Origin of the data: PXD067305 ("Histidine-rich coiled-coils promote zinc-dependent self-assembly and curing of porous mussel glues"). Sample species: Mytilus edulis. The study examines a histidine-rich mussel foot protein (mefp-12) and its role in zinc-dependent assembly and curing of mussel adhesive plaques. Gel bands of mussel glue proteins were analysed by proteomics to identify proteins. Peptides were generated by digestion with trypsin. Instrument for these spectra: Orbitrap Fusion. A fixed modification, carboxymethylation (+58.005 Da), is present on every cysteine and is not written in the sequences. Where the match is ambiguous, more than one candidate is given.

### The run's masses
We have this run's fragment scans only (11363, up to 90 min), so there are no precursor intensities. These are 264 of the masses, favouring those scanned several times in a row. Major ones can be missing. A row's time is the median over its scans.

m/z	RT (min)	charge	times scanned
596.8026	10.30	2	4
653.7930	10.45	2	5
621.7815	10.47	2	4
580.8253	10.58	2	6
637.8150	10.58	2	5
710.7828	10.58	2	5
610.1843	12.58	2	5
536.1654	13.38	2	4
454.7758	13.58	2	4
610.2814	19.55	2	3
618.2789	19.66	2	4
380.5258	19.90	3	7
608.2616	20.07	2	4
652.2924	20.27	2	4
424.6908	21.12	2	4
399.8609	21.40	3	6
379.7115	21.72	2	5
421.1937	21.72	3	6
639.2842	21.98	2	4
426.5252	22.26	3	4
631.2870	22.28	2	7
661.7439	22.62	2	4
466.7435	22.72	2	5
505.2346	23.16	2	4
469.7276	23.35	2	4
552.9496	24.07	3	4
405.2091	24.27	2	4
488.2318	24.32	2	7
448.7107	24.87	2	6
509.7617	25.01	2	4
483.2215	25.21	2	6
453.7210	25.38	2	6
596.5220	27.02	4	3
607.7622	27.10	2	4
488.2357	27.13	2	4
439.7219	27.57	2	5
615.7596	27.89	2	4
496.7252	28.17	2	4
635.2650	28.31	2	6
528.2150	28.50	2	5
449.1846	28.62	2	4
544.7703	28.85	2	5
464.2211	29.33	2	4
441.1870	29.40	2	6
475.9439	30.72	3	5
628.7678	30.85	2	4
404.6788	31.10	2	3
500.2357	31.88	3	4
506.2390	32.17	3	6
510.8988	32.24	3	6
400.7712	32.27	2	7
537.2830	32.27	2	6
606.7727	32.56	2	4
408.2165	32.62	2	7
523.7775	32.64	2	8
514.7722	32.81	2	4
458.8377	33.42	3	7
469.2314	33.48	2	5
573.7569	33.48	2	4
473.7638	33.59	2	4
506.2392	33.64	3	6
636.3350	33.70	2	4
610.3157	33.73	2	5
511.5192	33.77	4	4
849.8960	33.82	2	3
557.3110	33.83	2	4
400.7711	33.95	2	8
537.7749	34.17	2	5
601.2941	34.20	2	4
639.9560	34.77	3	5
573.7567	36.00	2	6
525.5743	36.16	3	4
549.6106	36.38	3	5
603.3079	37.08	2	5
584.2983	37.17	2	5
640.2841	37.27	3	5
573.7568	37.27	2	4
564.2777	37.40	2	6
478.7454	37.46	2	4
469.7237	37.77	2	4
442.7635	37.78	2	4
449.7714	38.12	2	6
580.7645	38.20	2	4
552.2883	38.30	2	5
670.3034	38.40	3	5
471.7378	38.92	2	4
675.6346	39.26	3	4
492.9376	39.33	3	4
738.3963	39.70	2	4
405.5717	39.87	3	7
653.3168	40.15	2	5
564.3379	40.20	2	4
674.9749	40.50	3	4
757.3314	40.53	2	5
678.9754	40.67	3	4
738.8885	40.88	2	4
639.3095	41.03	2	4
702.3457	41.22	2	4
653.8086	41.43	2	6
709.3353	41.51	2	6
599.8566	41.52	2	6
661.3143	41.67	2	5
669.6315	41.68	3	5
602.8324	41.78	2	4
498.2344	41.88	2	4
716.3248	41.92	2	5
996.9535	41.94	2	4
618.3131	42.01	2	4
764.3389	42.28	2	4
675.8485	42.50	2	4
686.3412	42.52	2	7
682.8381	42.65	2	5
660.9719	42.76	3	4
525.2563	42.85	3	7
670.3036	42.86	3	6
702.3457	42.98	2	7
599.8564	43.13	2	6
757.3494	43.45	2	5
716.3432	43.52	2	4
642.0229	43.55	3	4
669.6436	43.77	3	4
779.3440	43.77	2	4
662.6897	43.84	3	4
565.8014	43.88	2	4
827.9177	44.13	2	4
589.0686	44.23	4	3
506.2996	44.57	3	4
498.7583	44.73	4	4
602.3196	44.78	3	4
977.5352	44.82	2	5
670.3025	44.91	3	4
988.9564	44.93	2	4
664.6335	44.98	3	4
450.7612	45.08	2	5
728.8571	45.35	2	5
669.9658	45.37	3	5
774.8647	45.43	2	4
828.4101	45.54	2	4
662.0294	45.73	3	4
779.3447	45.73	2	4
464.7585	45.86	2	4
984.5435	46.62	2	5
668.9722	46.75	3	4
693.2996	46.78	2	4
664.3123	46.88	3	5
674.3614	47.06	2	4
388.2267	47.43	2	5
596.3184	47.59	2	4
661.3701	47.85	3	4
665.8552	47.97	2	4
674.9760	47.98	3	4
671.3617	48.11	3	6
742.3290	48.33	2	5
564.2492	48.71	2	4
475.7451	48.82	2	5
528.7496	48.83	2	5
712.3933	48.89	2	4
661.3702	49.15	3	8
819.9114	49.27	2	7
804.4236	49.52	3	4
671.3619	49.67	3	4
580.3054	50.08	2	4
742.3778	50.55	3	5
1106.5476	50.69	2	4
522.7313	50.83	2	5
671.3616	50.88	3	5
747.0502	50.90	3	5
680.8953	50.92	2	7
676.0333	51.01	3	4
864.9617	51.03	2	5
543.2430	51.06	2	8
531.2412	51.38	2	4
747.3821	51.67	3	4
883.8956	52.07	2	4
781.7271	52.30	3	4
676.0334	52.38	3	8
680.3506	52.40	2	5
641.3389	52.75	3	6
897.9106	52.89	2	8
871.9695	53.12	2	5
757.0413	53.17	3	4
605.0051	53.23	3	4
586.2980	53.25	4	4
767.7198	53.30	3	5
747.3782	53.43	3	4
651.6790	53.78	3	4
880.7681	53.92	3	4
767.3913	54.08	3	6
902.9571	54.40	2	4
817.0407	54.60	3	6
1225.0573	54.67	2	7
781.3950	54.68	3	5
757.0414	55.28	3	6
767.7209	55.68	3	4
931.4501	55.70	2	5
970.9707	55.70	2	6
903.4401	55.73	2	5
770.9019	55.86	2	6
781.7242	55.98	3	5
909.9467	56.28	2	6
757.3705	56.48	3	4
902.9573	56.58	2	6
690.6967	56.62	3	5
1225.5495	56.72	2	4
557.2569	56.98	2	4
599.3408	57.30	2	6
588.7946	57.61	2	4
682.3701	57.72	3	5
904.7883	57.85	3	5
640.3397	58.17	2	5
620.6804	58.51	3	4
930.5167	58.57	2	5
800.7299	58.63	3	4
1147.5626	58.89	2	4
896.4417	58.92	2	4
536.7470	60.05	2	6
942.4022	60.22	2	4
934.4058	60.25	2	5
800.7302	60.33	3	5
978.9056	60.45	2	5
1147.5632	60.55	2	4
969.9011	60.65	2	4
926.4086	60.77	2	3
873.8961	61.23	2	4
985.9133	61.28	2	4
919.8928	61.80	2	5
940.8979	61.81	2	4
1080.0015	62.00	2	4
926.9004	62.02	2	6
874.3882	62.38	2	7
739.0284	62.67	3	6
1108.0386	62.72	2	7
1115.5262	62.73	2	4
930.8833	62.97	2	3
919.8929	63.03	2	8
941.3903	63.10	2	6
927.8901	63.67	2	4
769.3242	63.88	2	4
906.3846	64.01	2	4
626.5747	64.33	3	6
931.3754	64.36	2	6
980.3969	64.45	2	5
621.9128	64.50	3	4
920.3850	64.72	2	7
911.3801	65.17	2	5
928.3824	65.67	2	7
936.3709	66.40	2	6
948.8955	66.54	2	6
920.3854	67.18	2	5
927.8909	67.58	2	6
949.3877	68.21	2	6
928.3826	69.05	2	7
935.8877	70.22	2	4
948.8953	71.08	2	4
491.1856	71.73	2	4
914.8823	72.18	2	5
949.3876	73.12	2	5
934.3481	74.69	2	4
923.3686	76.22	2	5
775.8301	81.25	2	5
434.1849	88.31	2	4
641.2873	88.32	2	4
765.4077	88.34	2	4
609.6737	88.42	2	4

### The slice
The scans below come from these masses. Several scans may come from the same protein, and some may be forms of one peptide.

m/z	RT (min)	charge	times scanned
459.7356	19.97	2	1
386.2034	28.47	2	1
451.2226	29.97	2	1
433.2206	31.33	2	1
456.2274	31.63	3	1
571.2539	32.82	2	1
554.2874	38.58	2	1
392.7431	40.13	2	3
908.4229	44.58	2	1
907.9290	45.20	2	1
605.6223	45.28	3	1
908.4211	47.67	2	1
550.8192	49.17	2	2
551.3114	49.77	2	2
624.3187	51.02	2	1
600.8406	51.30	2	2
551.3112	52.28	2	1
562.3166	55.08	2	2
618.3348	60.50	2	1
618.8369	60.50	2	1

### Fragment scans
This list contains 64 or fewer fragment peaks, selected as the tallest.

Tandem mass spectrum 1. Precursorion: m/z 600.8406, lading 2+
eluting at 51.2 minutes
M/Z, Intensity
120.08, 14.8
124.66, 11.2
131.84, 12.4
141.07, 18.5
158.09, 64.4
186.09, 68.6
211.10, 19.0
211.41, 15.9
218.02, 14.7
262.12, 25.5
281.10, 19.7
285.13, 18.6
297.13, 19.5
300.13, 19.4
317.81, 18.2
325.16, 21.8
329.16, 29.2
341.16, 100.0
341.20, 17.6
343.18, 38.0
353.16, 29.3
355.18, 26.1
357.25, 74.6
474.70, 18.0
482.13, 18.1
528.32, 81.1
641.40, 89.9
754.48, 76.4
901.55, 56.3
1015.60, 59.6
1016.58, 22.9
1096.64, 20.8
Assignment: NANFLIGNPLK
How sure: 0.99
Marked peaks: 357.25 y3 | 528.32 y5 | 641.40 y6 | 754.48 y7 | 901.55 y8 | 1015.60 y9 | 186.09 b2 | 300.13 b3 | 158.09 a2 | 262.12 internal NF | 120.08 imm F

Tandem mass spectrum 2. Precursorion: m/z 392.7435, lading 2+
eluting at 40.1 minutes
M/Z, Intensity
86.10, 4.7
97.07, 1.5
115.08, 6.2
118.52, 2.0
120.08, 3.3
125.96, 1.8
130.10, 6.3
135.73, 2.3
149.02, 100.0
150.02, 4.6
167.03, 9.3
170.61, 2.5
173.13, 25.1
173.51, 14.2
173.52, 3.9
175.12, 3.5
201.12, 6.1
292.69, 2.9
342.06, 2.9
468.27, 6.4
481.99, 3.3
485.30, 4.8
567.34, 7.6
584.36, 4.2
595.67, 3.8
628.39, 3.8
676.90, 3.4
Assignment: unassigned

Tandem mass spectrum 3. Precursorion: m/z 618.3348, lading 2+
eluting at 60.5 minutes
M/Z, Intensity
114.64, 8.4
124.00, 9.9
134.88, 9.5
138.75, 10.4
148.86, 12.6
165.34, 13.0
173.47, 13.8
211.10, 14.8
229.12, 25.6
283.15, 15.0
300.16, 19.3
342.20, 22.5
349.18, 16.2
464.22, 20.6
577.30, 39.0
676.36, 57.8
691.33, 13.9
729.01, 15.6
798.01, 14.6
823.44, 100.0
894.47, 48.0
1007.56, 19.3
Assignment: IDLAFVIDSSR
How sure: 0.99
Marked peaks: 349.18 y3 | 464.22 y4 | 577.30 y5 | 676.36 y6 | 823.44 y7 | 894.47 y8 | 1007.56 y9 | 229.12 b2 | 342.20 b3 | 300.16 internal DLA

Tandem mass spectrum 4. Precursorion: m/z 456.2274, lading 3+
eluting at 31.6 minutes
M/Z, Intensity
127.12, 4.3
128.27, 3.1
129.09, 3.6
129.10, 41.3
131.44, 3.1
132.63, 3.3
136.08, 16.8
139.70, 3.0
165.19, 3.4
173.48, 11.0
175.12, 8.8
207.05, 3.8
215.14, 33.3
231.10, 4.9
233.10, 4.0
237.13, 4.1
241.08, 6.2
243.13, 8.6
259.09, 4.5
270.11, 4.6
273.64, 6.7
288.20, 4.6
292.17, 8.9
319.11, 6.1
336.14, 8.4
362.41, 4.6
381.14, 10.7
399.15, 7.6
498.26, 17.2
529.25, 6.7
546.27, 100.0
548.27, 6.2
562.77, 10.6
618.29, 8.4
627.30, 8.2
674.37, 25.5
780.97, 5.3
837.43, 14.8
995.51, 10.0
Assignment: LEEGTYKPICR
How sure: 0.99
Marked peaks: 175.12 y1 | 336.14 y2 | 546.27 y4 | 273.64 y4^2 | 674.37 y5 | 837.43 y6 | 995.51 y8 | 498.26 y8^2 | 562.77 y9^2 | 627.30 y10^2 | 243.13 b2 | 319.11 y2-17 | 529.25 y4-17 | 618.29 y10-18^2 | 215.14 a2 | 231.10 internal EE-28 | 241.08 internal EE-18 | 259.09 internal EE | 292.17 internal YK | 136.08 imm Y

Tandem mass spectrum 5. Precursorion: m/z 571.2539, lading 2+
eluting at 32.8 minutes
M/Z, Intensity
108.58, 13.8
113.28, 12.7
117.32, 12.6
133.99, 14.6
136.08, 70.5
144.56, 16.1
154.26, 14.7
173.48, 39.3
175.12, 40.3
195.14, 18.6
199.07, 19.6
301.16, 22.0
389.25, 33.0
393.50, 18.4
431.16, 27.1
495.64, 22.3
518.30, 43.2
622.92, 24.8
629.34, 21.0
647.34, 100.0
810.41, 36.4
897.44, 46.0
Assignment: EDSYEETIR
How sure: 0.99
Marked peaks: 175.12 y1 | 389.25 y3 | 518.30 y4 | 647.34 y5 | 810.41 y6 | 897.44 y7 | 629.34 y5-18 | 136.08 imm Y

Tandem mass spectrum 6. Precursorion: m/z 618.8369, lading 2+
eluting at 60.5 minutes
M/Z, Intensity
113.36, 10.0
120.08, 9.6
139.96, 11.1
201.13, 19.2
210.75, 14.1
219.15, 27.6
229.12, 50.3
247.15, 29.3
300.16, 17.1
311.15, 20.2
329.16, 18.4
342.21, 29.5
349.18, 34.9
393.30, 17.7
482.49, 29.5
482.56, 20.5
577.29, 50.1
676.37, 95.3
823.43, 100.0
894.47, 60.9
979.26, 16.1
Assignment: IDLAFVIDSSR as its M+1 isotope
How sure: 0.99
Marked peaks: 349.18 y3 | 577.29 y5 | 676.37 y6 | 823.43 y7 | 894.47 y8 | 229.12 b2 | 342.21 b3 | 201.13 a2 | 219.15 internal FV-28 | 247.15 internal FV | 300.16 internal DLA | 120.08 imm F

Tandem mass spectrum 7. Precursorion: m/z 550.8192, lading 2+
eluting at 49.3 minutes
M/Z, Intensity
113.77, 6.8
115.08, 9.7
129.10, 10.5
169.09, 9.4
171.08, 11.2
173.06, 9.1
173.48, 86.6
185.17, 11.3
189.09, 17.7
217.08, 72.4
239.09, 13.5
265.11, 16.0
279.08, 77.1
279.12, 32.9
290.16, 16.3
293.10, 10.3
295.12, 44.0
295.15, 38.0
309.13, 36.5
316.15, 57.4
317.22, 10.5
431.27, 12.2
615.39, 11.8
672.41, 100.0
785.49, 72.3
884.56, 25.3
Assignment: TDVLGAINGIK
How sure: 0.99
Marked peaks: 317.22 y3 | 431.27 y4 | 615.39 y6 | 672.41 y7 | 785.49 y8 | 884.56 y9 | 217.08 b2 | 316.15 b3 | 129.10 y1-18 | 189.09 a2

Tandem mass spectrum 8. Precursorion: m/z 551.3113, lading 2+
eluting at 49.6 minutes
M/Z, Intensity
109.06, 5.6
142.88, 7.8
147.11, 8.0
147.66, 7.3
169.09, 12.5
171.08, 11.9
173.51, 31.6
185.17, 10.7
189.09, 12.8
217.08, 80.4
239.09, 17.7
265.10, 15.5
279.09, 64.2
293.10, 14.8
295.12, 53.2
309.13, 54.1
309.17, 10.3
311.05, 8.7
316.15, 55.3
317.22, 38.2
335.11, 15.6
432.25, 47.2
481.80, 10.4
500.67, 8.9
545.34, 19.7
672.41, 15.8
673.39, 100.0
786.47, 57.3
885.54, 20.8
Compared with scan 7, the neutral mass is about 0.98 Da heavier. Recurring here: scan 7's b2, b3 and y3. Moved by the same mass: scan 7's y4 to 432.25, y7 to 673.39, y8 to 786.47, y9 to 885.54.
Assignment: TDVLGAIN[Deamidated]GIK
How sure: 0.99
Marked peaks: 147.11 y1 | 317.22 y3 | 432.25 y4 | 545.34 y5 | 673.39 y7 | 786.47 y8 | 885.54 y9 | 217.08 b2 | 316.15 b3 | 189.09 a2

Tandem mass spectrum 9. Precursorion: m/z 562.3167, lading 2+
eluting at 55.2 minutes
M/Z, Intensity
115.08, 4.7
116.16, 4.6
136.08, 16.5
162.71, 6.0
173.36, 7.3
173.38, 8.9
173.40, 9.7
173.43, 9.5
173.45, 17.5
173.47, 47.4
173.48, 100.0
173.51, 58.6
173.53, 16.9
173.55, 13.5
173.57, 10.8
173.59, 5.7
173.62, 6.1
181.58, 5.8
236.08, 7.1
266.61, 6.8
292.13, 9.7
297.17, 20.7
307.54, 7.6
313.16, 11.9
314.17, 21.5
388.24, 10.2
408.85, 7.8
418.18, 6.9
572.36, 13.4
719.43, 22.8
Assignment: GAYIFAIGVGR
How sure: 0.90
Marked peaks: 388.24 y4 | 572.36 y6 | 719.43 y7 | 292.13 b3 | 136.08 imm Y

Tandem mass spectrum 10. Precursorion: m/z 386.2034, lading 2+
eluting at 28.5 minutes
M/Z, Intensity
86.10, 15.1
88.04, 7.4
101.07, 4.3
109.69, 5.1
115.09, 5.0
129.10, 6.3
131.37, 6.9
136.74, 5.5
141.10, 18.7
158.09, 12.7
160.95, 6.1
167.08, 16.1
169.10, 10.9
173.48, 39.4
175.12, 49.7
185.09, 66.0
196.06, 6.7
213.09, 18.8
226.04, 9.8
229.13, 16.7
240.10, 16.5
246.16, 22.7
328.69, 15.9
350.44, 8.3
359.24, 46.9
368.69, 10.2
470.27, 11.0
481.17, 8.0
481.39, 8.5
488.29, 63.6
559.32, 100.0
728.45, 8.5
Assignment: DPAELAR
How sure: 0.99
Marked peaks: 175.12 y1 | 246.16 y2 | 359.24 y3 | 488.29 y4 | 559.32 y5 | 328.69 y6^2 | 213.09 b2 | 158.09 y1-17 | 229.13 y2-17 | 470.27 y4-18 | 88.04 a1 | 185.09 a2 | 141.10 internal PA-28 | 169.10 internal PA | 86.10 imm L/I

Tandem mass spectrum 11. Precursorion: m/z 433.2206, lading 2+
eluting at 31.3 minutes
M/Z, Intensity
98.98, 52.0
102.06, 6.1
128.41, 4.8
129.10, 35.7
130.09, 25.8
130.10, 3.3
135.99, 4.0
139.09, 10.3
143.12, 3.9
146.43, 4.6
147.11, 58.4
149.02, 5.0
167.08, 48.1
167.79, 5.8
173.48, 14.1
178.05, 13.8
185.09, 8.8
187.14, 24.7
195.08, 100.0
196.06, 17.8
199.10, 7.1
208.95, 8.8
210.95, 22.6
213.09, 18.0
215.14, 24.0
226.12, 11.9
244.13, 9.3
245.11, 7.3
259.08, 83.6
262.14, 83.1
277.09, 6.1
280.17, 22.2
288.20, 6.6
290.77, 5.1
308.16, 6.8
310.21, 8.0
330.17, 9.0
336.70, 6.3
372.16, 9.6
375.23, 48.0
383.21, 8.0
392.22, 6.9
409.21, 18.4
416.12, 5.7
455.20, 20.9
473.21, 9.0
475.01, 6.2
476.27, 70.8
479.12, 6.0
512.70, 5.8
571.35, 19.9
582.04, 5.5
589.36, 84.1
Assignment: EM[Oxidation]LTLDK
How sure: 0.99
Marked peaks: 147.11 y1 | 262.14 y2 | 375.23 y3 | 476.27 y4 | 589.36 y5 | 277.09 b2 | 129.10 y1-18 | 130.09 y1-17 | 244.13 y2-18 | 245.11 y2-17 | 571.35 y5-18 | 213.09 b2-64 | 259.08 b2-18 | 372.16 b3-18 | 473.21 b4-18 | 102.06 a1 | 187.14 internal LT-28 | 215.14 internal LT | 330.17 internal TLD

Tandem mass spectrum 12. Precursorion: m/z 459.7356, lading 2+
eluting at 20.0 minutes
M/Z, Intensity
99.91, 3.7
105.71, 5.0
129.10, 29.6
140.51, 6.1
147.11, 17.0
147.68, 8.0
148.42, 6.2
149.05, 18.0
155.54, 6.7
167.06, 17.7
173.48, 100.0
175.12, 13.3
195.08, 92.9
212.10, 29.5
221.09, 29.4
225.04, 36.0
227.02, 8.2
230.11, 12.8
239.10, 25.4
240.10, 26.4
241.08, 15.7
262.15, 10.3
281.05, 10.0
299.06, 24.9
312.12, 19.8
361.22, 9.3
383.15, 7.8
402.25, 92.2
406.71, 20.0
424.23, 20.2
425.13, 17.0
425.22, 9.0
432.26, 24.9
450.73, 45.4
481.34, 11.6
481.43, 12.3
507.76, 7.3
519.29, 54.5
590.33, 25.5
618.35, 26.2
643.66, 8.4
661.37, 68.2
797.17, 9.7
Assignment: QEAASAVSR
How sure: 0.99
Marked peaks: 175.12 y1 | 262.15 y2 | 361.22 y3 | 432.26 y4 | 519.29 y5 | 590.33 y6 | 661.37 y7 | 240.10 b2-18 | 241.08 b2-17 | 312.12 b3-17 | 230.11 a2 | 450.73 precursor-18^2

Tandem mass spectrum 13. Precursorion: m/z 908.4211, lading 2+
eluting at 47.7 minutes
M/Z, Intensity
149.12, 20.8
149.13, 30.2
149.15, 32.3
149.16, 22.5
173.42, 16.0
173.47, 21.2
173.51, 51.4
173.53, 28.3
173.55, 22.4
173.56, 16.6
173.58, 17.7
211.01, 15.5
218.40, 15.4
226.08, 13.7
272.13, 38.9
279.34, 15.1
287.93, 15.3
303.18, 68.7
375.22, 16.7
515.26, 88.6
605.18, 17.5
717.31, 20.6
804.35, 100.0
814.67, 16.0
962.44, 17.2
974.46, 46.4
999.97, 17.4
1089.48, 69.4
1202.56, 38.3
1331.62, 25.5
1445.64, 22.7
Assignment: GVDVNELN[Deamidated]GISSDPDQR
How sure: 0.99
Marked peaks: 303.18 y2 | 515.26 y4 | 717.31 y6 | 804.35 y7 | 974.46 y9 | 1089.48 y10 | 1202.56 y11 | 1331.62 y12 | 1445.64 y13 | 272.13 b3

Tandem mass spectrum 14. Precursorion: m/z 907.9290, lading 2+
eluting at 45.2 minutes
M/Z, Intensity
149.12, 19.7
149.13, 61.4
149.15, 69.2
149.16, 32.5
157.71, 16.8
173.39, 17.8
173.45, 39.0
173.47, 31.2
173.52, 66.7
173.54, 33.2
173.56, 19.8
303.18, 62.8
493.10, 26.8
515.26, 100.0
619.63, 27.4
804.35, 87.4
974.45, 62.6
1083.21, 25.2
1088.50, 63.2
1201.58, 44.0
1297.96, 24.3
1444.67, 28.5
Relative to scan 13, the neutral mass is about 0.98 Da lighter. Shared peaks include scan 13's y2, y4, y7 and y9. Shifted by that mass: scan 13's y10 to 1088.50, y11 to 1201.58, y13 to 1444.67.
Assignment: GVDVNELNGISSDPDQR
How sure: 0.90
Marked peaks: 303.18 y2 | 515.26 y4 | 804.35 y7 | 974.45 y9 | 1088.50 y10 | 1201.58 y11 | 1444.67 y13

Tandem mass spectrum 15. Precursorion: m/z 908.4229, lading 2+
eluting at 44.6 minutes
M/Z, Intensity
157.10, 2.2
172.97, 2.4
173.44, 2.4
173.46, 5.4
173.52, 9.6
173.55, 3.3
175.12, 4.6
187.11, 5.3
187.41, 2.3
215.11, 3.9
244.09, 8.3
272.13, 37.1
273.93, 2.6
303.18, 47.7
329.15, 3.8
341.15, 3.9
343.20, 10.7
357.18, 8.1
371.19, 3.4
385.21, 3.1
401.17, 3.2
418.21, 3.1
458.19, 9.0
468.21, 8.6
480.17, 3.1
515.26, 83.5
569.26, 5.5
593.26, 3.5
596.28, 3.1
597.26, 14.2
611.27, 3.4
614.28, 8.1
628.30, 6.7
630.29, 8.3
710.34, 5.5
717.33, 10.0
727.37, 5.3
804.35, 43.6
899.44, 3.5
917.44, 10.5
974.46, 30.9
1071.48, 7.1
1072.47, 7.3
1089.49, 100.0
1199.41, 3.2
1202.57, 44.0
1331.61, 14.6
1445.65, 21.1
Same precursor as scan 13, but 3 min earlier. The peaks in common include that scan's y4, y6, y7, y9, y10, y11, y12 and y13.
Assignment: GVDVNELN[Deamidated]GISSDPDQR
How sure: 0.99
Marked peaks: 175.12 y1 | 303.18 y2 | 418.21 y3 | 515.26 y4 | 630.29 y5 | 717.33 y6 | 804.35 y7 | 917.44 y8 | 974.46 y9 | 1089.49 y10 | 1202.57 y11 | 1331.61 y12 | 1445.65 y13 | 157.10 b2 | 272.13 b3 | 371.19 b4 | 614.28 b6 | 727.37 b7 | 401.17 y3-17 | 899.44 y8-18 | 1071.48 y10-18 | 1072.47 y10-17 | 468.21 b5-17 | 596.28 b6-18 | 597.26 b6-17 | 710.34 b7-17 | 343.20 a4 | 244.09 internal NE | 329.15 internal DVN | 341.15 internal PDQ | 357.18 internal NEL | 458.19 internal DVNE

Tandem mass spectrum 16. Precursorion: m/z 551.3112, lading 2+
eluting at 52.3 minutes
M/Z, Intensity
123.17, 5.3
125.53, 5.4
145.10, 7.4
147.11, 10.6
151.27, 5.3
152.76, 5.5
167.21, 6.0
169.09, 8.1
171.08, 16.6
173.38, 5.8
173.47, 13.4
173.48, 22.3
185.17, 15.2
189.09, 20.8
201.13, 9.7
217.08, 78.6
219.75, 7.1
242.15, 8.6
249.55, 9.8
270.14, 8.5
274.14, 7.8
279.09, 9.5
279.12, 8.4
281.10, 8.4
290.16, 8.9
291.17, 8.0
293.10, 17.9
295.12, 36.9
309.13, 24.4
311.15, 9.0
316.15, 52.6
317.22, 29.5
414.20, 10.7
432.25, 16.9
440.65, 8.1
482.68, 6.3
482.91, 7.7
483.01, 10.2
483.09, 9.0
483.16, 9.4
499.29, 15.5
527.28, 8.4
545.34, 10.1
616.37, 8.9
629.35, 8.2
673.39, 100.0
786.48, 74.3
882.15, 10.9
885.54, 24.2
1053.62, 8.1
The same precursor as scan 8, but 3 min later. Shared peaks include scan 8's b2, b3, y1, y3, y4, y7, y8 and y9.
Assignment: TDVLGAIN[Deamidated]GIK
How sure: 0.99
Marked peaks: 147.11 y1 | 317.22 y3 | 432.25 y4 | 616.37 y6 | 673.39 y7 | 786.48 y8 | 885.54 y9 | 217.08 b2 | 316.15 b3 | 189.09 a2 | 242.15 internal LGA

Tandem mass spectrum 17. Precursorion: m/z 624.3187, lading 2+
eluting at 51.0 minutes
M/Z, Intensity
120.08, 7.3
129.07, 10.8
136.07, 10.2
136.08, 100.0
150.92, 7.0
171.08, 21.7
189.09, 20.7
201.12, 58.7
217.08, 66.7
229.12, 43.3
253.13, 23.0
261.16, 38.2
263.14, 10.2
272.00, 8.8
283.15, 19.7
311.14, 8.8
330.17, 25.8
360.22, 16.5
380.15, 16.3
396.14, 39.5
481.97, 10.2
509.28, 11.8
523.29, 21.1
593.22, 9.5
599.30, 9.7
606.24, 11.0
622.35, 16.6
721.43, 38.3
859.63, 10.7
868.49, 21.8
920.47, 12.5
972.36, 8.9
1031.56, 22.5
Assignment: TDYFVVYVNK
How sure: 0.99
Marked peaks: 261.16 y2 | 360.22 y3 | 523.29 y4 | 622.35 y5 | 721.43 y6 | 868.49 y7 | 1031.56 y8 | 217.08 b2 | 380.15 b3 | 189.09 a2 | 263.14 internal VY | 283.15 internal YF-28 | 311.14 internal YF | 120.08 imm F | 136.08 imm Y

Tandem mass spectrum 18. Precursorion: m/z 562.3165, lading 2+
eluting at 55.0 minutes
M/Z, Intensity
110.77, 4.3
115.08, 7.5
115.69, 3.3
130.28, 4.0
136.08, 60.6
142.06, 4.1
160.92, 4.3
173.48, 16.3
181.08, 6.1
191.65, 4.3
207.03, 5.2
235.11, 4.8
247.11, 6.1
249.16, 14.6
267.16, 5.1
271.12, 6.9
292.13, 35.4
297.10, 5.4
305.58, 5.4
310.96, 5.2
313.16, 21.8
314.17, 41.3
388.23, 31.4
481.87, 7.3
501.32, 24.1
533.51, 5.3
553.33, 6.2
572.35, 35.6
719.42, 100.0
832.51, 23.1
The same precursor as scan 9 and at about the same time. The peaks in common include scan 9's b3, y4, y6 and y7.
Assignment: GAYIFAIGVGR
How sure: 0.99
Marked peaks: 388.23 y4 | 501.32 y5 | 572.35 y6 | 719.42 y7 | 832.51 y8 | 292.13 b3 | 235.11 internal AY | 136.08 imm Y

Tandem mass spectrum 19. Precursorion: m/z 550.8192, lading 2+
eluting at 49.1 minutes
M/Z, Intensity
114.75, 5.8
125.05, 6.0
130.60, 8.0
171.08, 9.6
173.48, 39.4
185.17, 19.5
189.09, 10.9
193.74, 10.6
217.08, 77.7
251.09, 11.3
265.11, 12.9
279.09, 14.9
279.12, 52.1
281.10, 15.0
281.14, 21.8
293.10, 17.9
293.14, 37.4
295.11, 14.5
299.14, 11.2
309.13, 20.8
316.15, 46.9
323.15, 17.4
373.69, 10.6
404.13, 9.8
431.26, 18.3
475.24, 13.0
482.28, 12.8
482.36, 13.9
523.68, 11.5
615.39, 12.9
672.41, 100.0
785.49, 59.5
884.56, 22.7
Same precursor as scan 7 and at about the same time. The peaks in common include scan 7's b2, b3, y4, y6, y7, y8 and y9.
Assignment: TDVLGAINGIK
How sure: 0.99
Marked peaks: 431.26 y4 | 615.39 y6 | 672.41 y7 | 785.49 y8 | 884.56 y9 | 217.08 b2 | 316.15 b3 | 189.09 a2

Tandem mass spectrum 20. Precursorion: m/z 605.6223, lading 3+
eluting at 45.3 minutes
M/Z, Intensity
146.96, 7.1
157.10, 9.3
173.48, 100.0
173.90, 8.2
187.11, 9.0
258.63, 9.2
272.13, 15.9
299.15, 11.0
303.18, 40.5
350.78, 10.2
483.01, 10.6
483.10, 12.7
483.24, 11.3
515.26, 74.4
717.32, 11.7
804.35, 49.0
The same neutral mass as scan 14, in a different charge state and at about the same time. Recurring here: scan 14's y2, y4 and y7.
Assignment: GVDVNELNGISSDPDQR
How sure: 0.90
Marked peaks: 303.18 y2 | 515.26 y4 | 717.32 y6 | 804.35 y7 | 157.10 b2 | 272.13 b3

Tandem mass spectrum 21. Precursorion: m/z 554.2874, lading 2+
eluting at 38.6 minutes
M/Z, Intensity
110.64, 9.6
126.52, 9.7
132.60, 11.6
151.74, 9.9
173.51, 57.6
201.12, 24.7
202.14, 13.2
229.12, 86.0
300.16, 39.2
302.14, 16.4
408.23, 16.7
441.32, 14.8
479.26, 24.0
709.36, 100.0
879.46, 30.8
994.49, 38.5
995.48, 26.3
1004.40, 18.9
Assignment: IDAVTEANFK
How sure: 0.99
Marked peaks: 408.23 y3 | 479.26 y4 | 709.36 y6 | 879.46 y8 | 994.49 y9 | 229.12 b2 | 300.16 b3 | 201.12 a2 | 302.14 internal TEA

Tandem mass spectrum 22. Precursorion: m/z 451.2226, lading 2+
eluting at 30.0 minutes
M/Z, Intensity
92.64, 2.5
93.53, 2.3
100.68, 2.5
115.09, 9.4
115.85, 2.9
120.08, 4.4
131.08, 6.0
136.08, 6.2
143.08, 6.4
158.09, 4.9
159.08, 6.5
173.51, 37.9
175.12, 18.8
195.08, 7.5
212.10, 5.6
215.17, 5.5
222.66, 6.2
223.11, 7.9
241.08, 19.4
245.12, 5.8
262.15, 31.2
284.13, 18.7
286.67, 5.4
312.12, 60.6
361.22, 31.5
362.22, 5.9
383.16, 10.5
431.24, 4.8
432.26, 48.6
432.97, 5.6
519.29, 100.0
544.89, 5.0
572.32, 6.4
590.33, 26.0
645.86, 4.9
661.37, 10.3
Against scan 12, this peptide measures about 17.03 Da lighter. The peaks in common include scan 12's y1, y2, y3, y4, y5, y6 and y7.
Assignment: [Gln->pyro-Glu]-QEAASAVSR
How sure: 0.99
Marked peaks: 175.12 y1 | 262.15 y2 | 361.22 y3 | 432.26 y4 | 519.29 y5 | 590.33 y6 | 661.37 y7 | 241.08 b2 | 312.12 b3 | 383.16 b4 | 158.09 y1-17 | 245.12 y2-17 | 572.32 y6-18 | 286.67 y6-18^2 | 284.13 a3 | 115.09 internal AA-28 | 131.08 internal AS-28 | 143.08 internal AA | 159.08 internal AS

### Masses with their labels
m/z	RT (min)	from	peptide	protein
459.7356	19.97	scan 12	QEAASAVSR	COL6A (A0A8S3URJ1)
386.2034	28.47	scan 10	DPAELAR	COL6A (A0A8S3URJ1)
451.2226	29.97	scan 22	[Gln->pyro-Glu]-QEAASAVSR	COL6A (A0A8S3URJ1)
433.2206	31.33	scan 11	EM[Oxidation]LTLDK	Ig-like domain-containing protein (A0A8S3Q859)
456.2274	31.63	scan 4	LEEGTYKPICR	Ig-like domain-containing protein (A0A8S3Q859)
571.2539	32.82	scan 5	EDSYEETIR	Tropomyosin (Q25457)
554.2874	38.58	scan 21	IDAVTEANFK	Ig-like domain-containing protein (A0A8S3Q859)
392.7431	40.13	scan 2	unknown	-
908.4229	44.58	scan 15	GVDVNELN[Deamidated]GISSDPDQR	COL6A (A0A8S3URJ1)
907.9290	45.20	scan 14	GVDVNELNGISSDPDQR	COL6A (A0A8S3URJ1)
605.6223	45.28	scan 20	GVDVNELNGISSDPDQR	COL6A (A0A8S3URJ1)
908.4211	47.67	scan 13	GVDVNELN[Deamidated]GISSDPDQR	COL6A (A0A8S3URJ1)
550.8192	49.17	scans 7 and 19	TDVLGAINGIK	COL6A (A0A8S3URJ1)
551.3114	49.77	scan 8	TDVLGAIN[Deamidated]GIK	COL6A (A0A8S3URJ1)
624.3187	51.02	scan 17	TDYFVVYVNK	Ig-like domain-containing protein (A0A8S3Q859)
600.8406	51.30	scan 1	NANFLIGNPLK	Ig-like domain-containing protein (A0A8S3Q859)
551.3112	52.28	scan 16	TDVLGAIN[Deamidated]GIK	COL6A (A0A8S3URJ1)
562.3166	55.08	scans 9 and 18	GAYIFAIGVGR	COL6A (A0A8S3URJ1)
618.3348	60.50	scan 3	IDLAFVIDSSR	COL6A (A0A8S3URJ1)
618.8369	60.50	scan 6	IDLAFVIDSSR as its M+1 isotope	COL6A (A0A8S3URJ1)

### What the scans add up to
- Scans 1, 4, 11, 17 and 21: 5 peptides of Ig-like domain-containing protein (MEDL_8423, A0A8S3Q859). These scans cover residues 22-28, 48-58, 163-173 and 330-349 of its 375 residues.
- Scans 3, 6, 7, 8, 9, 10, 12, 13, 14, 15, 16, 18, 19, 20 and 22: 6 peptides of COL6A (MEDL_55952, A0A8S3URJ1). These scans cover residues 16-26, 78-88, 159-186, 303-311 and 385-391 of its 423 residues.